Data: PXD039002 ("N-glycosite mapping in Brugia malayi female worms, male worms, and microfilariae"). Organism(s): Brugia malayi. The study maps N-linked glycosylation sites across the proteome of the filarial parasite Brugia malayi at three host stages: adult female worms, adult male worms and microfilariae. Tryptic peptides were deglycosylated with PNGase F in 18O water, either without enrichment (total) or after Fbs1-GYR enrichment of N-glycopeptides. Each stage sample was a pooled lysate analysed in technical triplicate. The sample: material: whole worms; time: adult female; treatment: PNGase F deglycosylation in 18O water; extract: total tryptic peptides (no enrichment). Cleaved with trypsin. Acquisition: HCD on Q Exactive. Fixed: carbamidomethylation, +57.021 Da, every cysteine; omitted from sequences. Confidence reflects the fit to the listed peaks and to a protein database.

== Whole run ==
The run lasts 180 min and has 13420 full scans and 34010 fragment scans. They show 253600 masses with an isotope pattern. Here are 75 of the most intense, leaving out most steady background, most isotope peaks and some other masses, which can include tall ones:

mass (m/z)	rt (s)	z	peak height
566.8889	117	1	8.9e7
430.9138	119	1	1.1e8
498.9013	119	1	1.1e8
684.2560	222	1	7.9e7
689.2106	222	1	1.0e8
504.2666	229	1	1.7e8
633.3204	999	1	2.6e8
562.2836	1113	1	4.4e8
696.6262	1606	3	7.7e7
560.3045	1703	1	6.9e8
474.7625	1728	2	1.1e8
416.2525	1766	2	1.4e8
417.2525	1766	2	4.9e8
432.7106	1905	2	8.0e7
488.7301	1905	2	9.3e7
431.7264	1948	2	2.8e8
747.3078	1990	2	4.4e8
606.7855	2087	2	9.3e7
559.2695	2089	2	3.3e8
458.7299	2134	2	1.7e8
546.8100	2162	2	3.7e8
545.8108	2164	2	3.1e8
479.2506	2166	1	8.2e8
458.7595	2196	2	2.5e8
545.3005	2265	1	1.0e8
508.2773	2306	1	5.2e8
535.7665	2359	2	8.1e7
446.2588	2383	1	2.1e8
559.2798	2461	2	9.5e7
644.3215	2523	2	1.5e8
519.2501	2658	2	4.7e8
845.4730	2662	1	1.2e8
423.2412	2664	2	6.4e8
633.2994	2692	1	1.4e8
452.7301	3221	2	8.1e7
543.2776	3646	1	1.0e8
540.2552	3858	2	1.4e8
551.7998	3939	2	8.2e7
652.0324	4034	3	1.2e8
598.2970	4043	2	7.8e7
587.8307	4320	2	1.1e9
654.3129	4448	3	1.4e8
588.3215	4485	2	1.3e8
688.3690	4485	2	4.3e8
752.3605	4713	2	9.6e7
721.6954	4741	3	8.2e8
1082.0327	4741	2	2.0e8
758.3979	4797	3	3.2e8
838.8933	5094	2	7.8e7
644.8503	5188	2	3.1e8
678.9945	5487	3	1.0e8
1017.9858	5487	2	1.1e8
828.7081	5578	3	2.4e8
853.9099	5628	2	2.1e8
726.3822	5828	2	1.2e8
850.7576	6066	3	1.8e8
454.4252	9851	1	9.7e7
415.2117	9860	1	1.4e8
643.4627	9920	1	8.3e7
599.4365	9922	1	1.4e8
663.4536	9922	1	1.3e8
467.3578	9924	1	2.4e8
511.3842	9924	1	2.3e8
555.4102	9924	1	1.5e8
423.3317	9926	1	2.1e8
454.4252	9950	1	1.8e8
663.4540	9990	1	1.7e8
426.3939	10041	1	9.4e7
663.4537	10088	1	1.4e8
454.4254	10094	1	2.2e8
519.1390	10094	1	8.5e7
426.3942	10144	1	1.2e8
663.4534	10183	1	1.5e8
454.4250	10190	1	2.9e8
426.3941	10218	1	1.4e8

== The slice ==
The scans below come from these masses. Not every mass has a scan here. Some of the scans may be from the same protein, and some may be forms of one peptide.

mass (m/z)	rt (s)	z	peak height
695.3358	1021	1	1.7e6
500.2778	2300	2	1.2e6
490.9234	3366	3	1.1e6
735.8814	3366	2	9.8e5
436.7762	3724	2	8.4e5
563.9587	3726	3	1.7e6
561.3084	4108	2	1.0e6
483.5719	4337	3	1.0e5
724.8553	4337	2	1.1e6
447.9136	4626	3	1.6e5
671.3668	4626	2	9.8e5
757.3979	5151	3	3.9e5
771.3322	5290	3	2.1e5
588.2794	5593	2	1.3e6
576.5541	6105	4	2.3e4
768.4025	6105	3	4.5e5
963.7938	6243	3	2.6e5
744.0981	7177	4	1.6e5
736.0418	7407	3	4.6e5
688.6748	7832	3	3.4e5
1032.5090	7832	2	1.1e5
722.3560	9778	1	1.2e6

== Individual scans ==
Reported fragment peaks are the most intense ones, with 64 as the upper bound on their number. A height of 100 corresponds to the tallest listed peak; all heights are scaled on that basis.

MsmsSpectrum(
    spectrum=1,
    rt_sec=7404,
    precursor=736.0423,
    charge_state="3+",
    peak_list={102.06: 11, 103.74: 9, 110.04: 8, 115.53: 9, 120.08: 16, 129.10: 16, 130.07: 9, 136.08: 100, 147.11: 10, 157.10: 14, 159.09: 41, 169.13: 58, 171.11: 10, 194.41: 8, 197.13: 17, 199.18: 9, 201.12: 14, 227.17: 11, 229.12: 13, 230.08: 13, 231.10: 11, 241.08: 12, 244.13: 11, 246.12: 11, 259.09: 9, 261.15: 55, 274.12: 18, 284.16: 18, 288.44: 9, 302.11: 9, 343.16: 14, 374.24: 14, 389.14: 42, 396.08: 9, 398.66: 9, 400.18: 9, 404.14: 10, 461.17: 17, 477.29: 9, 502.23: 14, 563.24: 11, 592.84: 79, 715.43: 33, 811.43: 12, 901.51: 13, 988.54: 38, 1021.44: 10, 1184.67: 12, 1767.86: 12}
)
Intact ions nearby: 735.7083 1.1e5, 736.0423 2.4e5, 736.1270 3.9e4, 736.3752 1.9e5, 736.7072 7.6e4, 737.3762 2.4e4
Matched peaks:
147.11: y1+ +K
261.15: y2+ +N
374.24: y3+ +I
715.43: y6+ +DLL
901.51: y7+ +W
988.54: y8+ +S
1184.67: y10+ +PV
592.84: y10++
259.09: b2+ +EE
1021.44: b9+
129.10: y1-H2O+
244.13: y2-NH3+
241.08: b2-H2O+
404.14: b3-H2O+
461.17: b4-H2O+
102.06: a1+
231.10: a2+
169.13: PV-CO internal
171.11: GL internal
197.13: PV internal
199.18: LL-CO internal
201.12: LS internal
227.17: LL internal
229.12: DL internal
230.08: ND internal
246.12: SW-CO internal
274.12: SW internal
284.16: SPV internal
302.11: WD internal
343.16: LND internal
389.14: SWD internal
400.18: GLND internal
502.23: SWDL internal
136.08: imm. Y
159.09: imm. W
Candidate: EEYGLNDLSPVSWDLLINK via the M+1 peak
Reliability: 90%

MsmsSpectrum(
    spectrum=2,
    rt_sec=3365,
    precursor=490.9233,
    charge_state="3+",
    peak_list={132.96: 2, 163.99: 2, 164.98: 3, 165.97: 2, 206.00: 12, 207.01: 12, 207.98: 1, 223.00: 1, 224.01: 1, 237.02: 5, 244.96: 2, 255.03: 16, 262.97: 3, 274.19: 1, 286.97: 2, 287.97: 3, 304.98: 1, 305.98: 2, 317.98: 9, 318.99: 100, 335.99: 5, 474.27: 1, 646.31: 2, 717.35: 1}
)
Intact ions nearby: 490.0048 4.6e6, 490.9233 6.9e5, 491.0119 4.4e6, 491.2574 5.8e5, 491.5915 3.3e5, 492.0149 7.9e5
Matched peaks:
274.19: y2+ +VR
474.27: y4+ +AE
646.31: y6+ +GD
717.35: y7+ +A
Candidate: VENGIVAAAGDAEVR
Reliability: 90%

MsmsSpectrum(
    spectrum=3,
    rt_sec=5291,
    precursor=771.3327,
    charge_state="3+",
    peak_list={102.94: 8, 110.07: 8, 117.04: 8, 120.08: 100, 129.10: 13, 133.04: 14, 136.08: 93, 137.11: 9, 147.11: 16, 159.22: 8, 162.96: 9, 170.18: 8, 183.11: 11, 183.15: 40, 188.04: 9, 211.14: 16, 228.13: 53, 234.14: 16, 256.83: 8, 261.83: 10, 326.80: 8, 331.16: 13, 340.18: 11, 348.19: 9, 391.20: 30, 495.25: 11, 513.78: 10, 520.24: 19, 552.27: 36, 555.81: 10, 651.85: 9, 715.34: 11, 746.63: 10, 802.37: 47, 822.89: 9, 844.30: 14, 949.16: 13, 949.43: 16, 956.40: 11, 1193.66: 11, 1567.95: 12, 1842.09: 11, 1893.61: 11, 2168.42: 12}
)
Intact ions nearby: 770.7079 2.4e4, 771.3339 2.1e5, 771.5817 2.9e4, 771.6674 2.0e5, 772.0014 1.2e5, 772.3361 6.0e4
Matched peaks:
147.11: y1+ +K
234.14: y2+ +S
348.19: y3+ +N
495.25: y4+ +F
552.27: y5+ +G
715.34: y6+ +Y
802.37: y7+ +S
949.43: y8+ +F
228.13: b2+ +IN
391.20: b3+ +Y
520.24: b4+ +E
129.10: y1-H2O+
331.16: y3-NH3+
183.15: PL-CO internal
211.14: PL internal
340.18: EPL internal
120.08: imm. F
133.04: imm. C(cam)
136.08: imm. Y
Candidate: INYEPLEDCNDFSYGFNSK
Reliability: 99%

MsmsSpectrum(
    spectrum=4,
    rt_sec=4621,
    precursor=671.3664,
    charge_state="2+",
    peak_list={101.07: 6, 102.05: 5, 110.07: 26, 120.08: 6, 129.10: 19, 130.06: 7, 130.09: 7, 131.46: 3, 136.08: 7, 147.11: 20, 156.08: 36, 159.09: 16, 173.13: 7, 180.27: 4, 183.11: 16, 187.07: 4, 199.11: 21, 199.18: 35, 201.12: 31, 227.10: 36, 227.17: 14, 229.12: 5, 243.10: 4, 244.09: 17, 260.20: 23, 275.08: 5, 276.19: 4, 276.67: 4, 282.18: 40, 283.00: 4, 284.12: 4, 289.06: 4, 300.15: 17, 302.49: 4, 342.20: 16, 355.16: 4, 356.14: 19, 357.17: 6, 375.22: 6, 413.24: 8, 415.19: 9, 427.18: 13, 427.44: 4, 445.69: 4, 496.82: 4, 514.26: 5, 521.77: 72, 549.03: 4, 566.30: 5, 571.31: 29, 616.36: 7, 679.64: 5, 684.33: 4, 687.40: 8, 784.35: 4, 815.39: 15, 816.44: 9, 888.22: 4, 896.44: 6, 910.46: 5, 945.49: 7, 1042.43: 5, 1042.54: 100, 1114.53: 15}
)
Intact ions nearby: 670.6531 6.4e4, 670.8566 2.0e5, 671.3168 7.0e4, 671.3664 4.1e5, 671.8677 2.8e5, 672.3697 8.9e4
Matched peaks:
147.11: y1+ +K
260.20: y2+ +L
375.22: y3+ +D
616.36: y5+ +IQ
687.40: y6+ +A
816.44: y7+ +E
945.49: y8+ +E
1042.54: y9+ +P
521.77: y9++
571.31: y10++ +V
201.12: b2+ +IS
129.10: y1-H2O+
130.09: y1-NH3+
183.11: b2-H2O+
282.18: b3-H2O+
173.13: a2+
199.11: PE-CO internal
227.10: PE internal
229.12: DL internal
244.09: QD internal
356.14: PEE internal
357.17: IQD internal
427.18: PEEA internal
101.07: imm. Q
102.05: imm. E
Candidate: ISVPEEAIQDLK
Reliability: 99%

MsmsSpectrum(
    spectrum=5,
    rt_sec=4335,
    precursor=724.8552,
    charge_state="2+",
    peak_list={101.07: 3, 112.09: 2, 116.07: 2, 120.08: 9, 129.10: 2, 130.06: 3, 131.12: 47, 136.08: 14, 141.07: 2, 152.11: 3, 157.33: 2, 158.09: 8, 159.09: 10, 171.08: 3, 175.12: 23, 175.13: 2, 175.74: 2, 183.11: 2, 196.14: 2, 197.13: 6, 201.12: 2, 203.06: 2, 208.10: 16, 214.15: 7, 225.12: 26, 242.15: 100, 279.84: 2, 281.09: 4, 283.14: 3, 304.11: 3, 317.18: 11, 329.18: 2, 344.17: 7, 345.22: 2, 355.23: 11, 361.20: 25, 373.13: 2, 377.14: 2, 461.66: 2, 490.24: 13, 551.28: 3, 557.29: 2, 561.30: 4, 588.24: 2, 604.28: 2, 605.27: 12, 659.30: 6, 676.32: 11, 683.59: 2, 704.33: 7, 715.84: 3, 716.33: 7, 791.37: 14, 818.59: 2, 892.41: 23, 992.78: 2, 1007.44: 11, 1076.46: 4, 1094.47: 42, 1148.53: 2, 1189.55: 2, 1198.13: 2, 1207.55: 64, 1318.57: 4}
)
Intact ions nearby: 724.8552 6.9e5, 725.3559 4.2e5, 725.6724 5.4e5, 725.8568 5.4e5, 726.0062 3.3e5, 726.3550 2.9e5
Matched peaks:
175.12: y1+ +R
361.20: y2+ +W
490.24: y3+ +E
605.27: y4+ +D
704.33: y5+ +V
791.37: y6+ +S
892.41: y7+ +T
1007.44: y8+ +D
1094.47: y9+ +S
1207.55: y10+ +L
604.28: y10++
242.15: b2+ +LQ
355.23: b3+ +L
557.29: b5+ +SD
158.09: y1-NH3+
344.17: y2-NH3+
588.24: y4-NH3+
1076.46: y9-H2O+
1189.55: y10-H2O+
1318.57: y11-NH3+
659.30: y11-H2O++
225.12: b2-NH3+
214.15: a2+
716.33: parent-NH3++
183.11: LS-H2O internal
201.12: LS internal
203.06: SD internal
304.11: SDT internal
329.18: QLS internal
101.07: imm. Q
112.09: imm. R-NH3
159.09: imm. W
Candidate: LQLSDTSVDEWR
Reliability: 99%

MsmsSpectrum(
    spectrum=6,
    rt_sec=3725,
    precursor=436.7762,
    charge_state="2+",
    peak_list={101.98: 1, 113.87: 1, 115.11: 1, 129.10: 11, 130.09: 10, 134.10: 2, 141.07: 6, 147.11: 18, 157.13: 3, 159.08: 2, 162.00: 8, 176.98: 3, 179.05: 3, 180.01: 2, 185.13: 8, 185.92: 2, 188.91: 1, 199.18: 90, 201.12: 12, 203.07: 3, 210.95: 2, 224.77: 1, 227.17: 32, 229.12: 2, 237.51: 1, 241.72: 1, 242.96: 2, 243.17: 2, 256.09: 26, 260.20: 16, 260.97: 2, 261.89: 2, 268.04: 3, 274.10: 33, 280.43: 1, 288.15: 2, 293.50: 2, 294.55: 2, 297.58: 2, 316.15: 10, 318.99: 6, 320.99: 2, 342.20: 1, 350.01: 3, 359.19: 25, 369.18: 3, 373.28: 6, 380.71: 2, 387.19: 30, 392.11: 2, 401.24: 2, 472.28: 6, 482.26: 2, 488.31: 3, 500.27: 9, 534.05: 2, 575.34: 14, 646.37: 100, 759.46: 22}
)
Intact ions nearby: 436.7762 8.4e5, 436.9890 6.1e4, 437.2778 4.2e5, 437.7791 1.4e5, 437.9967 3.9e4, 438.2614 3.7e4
Matched peaks:
147.11: y1+ +K
260.20: y2+ +I
373.28: y3+ +I
488.31: y4+ +D
575.34: y5+ +S
646.37: y6+ +A
759.46: y7+ +L
227.17: b2+ +LL
500.27: b5+ +ASD
129.10: y1-H2O+
130.09: y1-NH3+
243.17: y2-NH3+
482.26: b5-H2O+
199.18: a2+
472.28: a5+
141.07: AS-H2O internal
157.13: LA-CO internal
159.08: AS internal
185.13: LA internal
201.12: DI-CO internal
203.07: SD internal
229.12: DI internal
256.09: ASD-H2O internal
274.10: ASD internal
316.15: SDI internal
342.20: DII internal
387.19: LASD internal
Candidate: LLASDIIK
Reliability: 98%

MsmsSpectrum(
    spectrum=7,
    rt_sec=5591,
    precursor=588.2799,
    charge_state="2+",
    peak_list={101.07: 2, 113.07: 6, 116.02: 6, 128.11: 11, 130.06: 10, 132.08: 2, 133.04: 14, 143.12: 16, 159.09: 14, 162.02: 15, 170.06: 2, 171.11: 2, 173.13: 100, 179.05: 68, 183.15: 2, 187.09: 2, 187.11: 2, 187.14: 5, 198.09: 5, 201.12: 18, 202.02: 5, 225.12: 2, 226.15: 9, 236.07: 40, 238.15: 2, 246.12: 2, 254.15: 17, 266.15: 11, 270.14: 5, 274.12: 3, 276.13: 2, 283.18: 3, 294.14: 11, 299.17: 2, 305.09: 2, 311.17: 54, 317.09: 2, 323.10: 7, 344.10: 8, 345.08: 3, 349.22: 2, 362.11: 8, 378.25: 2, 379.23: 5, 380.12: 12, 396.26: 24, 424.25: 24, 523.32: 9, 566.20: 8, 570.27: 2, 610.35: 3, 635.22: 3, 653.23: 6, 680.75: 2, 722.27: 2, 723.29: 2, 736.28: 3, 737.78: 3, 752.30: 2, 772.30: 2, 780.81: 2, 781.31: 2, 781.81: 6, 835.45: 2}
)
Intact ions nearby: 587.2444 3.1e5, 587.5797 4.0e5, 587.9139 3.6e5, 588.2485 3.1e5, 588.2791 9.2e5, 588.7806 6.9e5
Matched peaks: none
Candidate: unassigned

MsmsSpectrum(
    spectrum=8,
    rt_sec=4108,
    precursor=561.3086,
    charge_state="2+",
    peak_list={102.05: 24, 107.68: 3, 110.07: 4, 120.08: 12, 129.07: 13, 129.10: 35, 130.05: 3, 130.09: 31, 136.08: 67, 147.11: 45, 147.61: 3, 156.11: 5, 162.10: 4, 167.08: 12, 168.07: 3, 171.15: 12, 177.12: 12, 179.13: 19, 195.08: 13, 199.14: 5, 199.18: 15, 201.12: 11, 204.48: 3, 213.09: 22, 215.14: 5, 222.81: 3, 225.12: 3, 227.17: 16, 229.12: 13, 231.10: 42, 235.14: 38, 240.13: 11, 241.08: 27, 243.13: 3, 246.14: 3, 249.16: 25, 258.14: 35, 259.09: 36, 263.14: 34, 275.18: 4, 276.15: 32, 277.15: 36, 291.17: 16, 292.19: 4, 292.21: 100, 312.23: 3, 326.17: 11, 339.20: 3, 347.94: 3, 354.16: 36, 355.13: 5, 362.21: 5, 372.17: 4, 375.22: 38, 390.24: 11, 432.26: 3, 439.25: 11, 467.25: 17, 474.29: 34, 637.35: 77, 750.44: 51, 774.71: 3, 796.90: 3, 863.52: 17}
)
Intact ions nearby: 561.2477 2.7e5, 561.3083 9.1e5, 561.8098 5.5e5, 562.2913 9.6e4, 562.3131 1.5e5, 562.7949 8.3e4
Matched peaks:
147.11: y1+ +K
276.15: y2+ +E
375.22: y3+ +V
474.29: y4+ +V
637.35: y5+ +Y
750.44: y6+ +L
863.52: y7+ +L
432.26: y7++
259.09: b2+ +EE
372.17: b3+ +L
129.10: y1-H2O+
130.09: y1-NH3+
258.14: y2-H2O+
241.08: b2-H2O+
354.16: b3-H2O+
467.25: b4-H2O+
102.05: a1+
231.10: a2+
171.15: VV-CO internal
199.14: VV internal
199.18: LL-CO internal
201.12: VE-CO internal
215.14: EL-CO internal
225.12: EL-H2O internal
227.17: LL internal
229.12: VE internal
235.14: YV-CO internal
243.13: EL internal
249.16: LY-CO internal
263.14: YV internal
277.15: LY internal
362.21: YVV internal
390.24: LLY internal
136.08: imm. Y
Candidate: EELLYVVEK
Reliability: 99%

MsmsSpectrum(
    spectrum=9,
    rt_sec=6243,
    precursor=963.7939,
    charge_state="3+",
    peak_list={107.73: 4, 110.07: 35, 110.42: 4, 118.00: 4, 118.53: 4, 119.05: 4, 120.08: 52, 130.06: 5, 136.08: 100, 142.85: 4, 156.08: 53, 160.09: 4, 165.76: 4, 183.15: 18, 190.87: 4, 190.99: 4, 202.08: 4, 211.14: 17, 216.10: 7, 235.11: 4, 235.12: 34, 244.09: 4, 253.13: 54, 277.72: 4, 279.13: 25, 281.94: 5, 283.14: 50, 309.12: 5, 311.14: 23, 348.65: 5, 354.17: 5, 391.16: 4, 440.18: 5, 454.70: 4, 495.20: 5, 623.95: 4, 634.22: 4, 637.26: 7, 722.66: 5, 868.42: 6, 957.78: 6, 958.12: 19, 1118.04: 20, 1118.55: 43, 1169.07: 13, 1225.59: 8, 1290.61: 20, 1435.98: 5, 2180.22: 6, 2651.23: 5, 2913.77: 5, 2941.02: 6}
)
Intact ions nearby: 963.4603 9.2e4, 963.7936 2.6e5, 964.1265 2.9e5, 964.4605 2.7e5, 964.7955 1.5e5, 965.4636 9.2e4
Matched peaks:
156.08: y1+ +H
253.13: y2+ +P
868.42: y8+
1290.61: y12+
1118.04: y20++
1225.59: y22++ +NT
311.14: b2+ +YF
440.18: b3+ +E
235.12: y2-H2O+
637.26: b5-H2O+
283.14: a2+
957.78: parent-H2O+++
958.12: parent-NH3+++
183.15: PI-CO internal
202.08: NS internal
211.14: PI internal
216.10: NT internal
235.11: SF internal
244.09: EN internal
391.16: FEN internal
110.07: imm. H
120.08: imm. F
136.08: imm. Y
1118.55: y20++ M+1
Candidate: YFENTPIYWTLGNHEGVPVNSFAPH
Reliability: 90%

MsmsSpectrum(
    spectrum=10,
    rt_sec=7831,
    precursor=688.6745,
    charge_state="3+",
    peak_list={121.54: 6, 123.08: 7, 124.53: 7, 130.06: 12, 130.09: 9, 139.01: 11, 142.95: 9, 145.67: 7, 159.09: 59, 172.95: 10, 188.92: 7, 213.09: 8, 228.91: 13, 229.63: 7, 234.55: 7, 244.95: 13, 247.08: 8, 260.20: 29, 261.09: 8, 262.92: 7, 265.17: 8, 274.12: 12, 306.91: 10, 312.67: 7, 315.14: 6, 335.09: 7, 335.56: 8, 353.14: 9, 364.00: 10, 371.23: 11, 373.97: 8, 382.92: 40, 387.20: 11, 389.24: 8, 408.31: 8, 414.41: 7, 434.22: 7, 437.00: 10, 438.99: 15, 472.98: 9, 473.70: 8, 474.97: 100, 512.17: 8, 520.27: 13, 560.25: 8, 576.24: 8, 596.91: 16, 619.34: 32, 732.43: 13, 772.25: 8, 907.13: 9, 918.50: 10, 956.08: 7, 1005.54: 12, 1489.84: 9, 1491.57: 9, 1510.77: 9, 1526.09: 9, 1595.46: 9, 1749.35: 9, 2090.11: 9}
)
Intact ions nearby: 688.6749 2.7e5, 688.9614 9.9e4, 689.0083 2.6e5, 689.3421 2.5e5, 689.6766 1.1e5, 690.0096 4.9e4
Matched peaks:
260.20: y2+ +LK
389.24: y3+ +E
520.27: y4+ +M
619.34: y5+ +V
732.43: y6+ +L
918.50: y7+ +W
1005.54: y8+ +S
130.09: y1-NH3+
371.23: y3-H2O+
387.20: LSW internal
159.09: imm. W
Candidate: IN[Deamidated]ETDPDGTLSWLVMELK via the M+2 peak
Reliability: 90%

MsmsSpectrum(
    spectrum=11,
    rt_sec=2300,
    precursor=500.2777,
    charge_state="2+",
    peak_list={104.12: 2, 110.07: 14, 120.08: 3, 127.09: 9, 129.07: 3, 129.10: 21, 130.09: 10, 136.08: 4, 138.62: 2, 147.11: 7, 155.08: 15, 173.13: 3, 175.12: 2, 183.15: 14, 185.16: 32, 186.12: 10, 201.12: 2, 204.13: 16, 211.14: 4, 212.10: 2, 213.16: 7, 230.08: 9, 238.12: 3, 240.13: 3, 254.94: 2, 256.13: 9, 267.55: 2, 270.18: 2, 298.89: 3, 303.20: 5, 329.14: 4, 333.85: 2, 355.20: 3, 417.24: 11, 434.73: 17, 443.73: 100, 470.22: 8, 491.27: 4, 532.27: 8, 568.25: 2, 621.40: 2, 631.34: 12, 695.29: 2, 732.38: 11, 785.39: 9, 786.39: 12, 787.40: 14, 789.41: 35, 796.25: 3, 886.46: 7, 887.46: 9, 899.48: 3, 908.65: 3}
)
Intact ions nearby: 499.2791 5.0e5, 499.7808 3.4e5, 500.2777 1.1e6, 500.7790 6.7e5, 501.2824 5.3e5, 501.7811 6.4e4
Matched peaks:
147.11: y1+ +K
204.13: y2+ +G
303.20: y3+ +V
417.24: y4+ +N
532.27: y5+ +D
631.34: y6+ +V
732.38: y7+ +T
789.41: y8+ +G
886.46: y9+ +P
443.73: y9++
211.14: b2+ +LP
129.10: y1-H2O+
130.09: y1-NH3+
186.12: y2-H2O+
434.73: y9-H2O++
183.15: a2+
491.27: parent-H2O++
127.09: PG-CO internal
155.08: PG internal
173.13: TV-CO internal
201.12: TV internal
230.08: DN internal
238.12: PGT-H2O internal
256.13: PGT internal
329.14: VDN internal
355.20: PGTV internal
470.22: PGTVD internal
Candidate: LPGTVDNVGK
Reliability: 99%

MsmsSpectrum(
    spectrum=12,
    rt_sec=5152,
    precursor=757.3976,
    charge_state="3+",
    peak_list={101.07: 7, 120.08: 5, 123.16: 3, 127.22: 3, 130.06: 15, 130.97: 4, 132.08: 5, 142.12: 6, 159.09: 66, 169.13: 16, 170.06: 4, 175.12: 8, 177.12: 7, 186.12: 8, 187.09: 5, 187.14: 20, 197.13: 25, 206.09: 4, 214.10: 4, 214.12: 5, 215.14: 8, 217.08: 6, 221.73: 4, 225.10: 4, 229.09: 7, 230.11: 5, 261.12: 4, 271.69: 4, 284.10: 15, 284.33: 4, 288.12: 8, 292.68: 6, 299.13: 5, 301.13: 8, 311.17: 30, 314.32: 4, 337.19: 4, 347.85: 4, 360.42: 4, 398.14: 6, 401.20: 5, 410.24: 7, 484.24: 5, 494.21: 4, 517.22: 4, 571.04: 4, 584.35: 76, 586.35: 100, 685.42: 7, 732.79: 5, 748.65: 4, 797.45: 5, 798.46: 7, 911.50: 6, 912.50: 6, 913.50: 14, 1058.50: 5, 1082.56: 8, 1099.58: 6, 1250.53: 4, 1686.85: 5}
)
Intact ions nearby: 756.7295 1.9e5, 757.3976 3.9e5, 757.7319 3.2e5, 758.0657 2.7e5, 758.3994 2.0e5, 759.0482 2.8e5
Matched peaks:
175.12: y1+ +R
584.35: y5+
292.68: y5++
797.45: y7+ +NV
911.50: y8+ +N
215.14: b2+ +LT
401.20: b4+ +AD
1058.50: b11+
197.13: b2-H2O+
484.24: b5-H2O+
187.14: a2+
288.12: TAD internal
311.17: NVP internal
410.24: NVPV internal
101.07: imm. Q
159.09: imm. W
798.46: y7+ M+1
912.50: y8+ M+1
913.50: y8+ M+2
Candidate: LTADTQSVQGGIWNNVPVNVR via the M+2 peak
Reliability: 90%

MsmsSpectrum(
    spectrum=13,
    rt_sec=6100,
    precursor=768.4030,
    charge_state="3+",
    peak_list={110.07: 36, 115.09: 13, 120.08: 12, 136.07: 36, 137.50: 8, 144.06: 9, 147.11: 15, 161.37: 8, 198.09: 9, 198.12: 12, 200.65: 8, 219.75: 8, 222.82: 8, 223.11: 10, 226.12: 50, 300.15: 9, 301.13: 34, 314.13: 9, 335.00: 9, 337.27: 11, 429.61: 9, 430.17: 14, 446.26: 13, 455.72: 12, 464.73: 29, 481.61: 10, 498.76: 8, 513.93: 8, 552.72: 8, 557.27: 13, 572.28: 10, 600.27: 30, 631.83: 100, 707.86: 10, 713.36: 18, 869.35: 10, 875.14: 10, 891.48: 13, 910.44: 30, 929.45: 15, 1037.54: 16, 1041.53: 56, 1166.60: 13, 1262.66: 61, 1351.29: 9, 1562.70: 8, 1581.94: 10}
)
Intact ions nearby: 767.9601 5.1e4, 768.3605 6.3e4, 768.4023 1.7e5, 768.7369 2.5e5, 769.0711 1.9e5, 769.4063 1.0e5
Matched peaks:
147.11: y1+ +K
446.26: y4+ +EGL
1037.54: y9+
1262.66: y11+ +PQ
631.83: y11++
301.13: b2+ +YH
430.17: b3+ +E
600.27: b5+ +GI
713.36: b6+ +I
464.73: b8++ +NT
1041.53: b9+ +L
910.44: b8-H2O+
455.72: b8-H2O++
572.28: a5+
198.12: PQ-CO internal
226.12: PQ internal
300.15: EGI internal
110.07: imm. H
120.08: imm. F
136.07: imm. Y
Candidate: YHEGIINTLPQFTTEIEGLK
Reliability: 90%

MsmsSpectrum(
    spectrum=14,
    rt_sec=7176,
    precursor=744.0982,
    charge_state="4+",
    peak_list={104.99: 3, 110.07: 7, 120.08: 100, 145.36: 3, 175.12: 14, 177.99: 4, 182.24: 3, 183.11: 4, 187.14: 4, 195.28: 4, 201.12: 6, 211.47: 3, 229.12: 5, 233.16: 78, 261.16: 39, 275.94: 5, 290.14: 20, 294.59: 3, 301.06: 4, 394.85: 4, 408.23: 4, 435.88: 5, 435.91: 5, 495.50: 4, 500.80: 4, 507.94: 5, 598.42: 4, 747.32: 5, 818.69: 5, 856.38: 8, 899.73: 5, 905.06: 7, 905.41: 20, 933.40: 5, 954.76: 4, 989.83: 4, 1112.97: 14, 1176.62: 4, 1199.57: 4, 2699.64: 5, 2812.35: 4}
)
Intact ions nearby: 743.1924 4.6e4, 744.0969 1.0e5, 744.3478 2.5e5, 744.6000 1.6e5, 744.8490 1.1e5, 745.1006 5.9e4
Matched peaks:
175.12: y1+ +R
290.14: y2+ +D
747.32: y6+
933.40: y7+ +W
1112.97: y18++
905.06: y22+++
261.16: b2+ +LF
408.23: b3+ +F
233.16: a2+
183.11: LS-H2O internal
201.12: LS internal
229.12: LD internal
110.07: imm. H
120.08: imm. F
905.41: y22+++ M+1
Candidate: LFFLDLSNFGDHYKDEVWDNLDDR
Reliability: 90%

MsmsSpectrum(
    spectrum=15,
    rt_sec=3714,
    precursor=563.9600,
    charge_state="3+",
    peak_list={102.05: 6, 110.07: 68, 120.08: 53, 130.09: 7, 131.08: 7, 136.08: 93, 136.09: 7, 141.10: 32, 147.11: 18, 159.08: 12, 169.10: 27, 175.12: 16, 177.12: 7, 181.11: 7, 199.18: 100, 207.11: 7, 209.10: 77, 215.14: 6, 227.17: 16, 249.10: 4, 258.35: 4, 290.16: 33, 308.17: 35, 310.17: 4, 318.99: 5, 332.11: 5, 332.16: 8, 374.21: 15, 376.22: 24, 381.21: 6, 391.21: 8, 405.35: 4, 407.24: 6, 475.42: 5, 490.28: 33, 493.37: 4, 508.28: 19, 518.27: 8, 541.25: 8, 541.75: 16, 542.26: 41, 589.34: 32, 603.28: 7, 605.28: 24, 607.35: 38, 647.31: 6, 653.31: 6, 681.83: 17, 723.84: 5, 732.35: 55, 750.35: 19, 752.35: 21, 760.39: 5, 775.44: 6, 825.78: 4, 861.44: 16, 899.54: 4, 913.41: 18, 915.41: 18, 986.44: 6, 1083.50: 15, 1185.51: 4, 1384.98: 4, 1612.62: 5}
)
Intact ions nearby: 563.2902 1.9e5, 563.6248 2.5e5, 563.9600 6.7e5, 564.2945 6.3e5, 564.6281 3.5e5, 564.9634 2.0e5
Matched peaks:
147.11: y1+ +K
310.17: y2+ +Y
381.21: y3+ +A
518.27: y4+ +H
647.31: y5+ +E
760.39: y6+ +L
861.44: y7+ +T
653.31: y11++
681.83: y12++ +G
732.35: y13++ +T
227.17: b2+ +LI
130.09: y1-NH3+
723.84: y13-NH3++
199.18: a2+
332.11: SED internal
102.05: imm. E
110.07: imm. H
136.08: imm. Y
Candidate: LITGSEDLTLEHAYK
Reliability: 99%

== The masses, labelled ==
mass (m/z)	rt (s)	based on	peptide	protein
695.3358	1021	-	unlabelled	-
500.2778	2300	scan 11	LPGTVDNVGK	Bma-asm-1
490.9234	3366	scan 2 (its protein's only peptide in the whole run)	VENGIVAAAGDAEVR	Bm8320 (A0A0H5SE82) (rests on one peptide)
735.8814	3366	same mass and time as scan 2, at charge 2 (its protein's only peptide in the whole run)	VENGIVAAAGDAEVR	Bm8320 (A0A0H5SE82) (rests on one peptide)
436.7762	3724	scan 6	LLASDIIK	Epoxide hydrolase (A0A0I9NBD4)
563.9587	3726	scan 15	LITGSEDLTLEHAYK	Inosine-5'-monophosphate dehydrogenase (A0A1I9FZY8)
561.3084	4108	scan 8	EELLYVVEK	Bma-asm-1
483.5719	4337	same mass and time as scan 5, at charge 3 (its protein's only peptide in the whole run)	LQLSDTSVDEWR	Bma-ile-2 (rests on one peptide)
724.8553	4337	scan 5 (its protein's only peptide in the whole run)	LQLSDTSVDEWR	Bma-ile-2 (rests on one peptide)
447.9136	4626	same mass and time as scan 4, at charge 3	ISVPEEAIQDLK	Epoxide hydrolase (A0A0I9NBD4)
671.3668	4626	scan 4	ISVPEEAIQDLK	Epoxide hydrolase (A0A0I9NBD4)
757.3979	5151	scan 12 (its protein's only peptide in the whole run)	LTADTQSVQGGIWNNVPVNVR via the M+2 peak	Bma-ile-2 (rests on one peptide)
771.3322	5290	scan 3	INYEPLEDCNDFSYGFNSK	Epoxide hydrolase (A0A0I9NBD4)
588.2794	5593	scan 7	unlabelled	-
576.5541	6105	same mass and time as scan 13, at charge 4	YHEGIINTLPQFTTEIEGLK	Epoxide hydrolase (A0A0I9NBD4)
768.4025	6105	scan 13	YHEGIINTLPQFTTEIEGLK	Epoxide hydrolase (A0A0I9NBD4)
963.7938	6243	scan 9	YFENTPIYWTLGNHEGVPVNSFAPH	Bma-asm-1
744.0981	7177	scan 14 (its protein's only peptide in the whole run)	LFFLDLSNFGDHYKDEVWDNLDDR	F-box domain containing protein (A0A4E9FXD9) (rests on one peptide)
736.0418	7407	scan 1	EEYGLNDLSPVSWDLLINK via the M+1 peak	Bma-asm-1
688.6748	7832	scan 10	IN[Deamidated]ETDPDGTLSWLVMELK via the M+2 peak	Bma-asm-1
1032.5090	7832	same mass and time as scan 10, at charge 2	IN[Deamidated]ETDPDGTLSWLVMELK via the M+2 peak	Bma-asm-1
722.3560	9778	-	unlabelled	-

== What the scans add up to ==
- Scans 1, 8, 9, 10 and 11: 5 peptides of Sphingomyelin phosphodiesterase (Bma-asm-1, A0A0K0J2S9). These scans cover residues 98-106, 264-288, 353-370, 502-520 and 585-594 of its 636 residues.
- Scans 3, 4, 6 and 13: 4 peptides of Epoxide hydrolase (Bm6095, A0A0I9NBD4). These scans cover residues 59-70, 78-96, 113-132 and 443-450 of its 458 residues.
- Scans 5 and 12: 2 peptides of BMA-ILE-2 (Bma-ile-2, A0A1I9G4A0). These scans cover residues 39-50 and 88-108 of its 357 residues.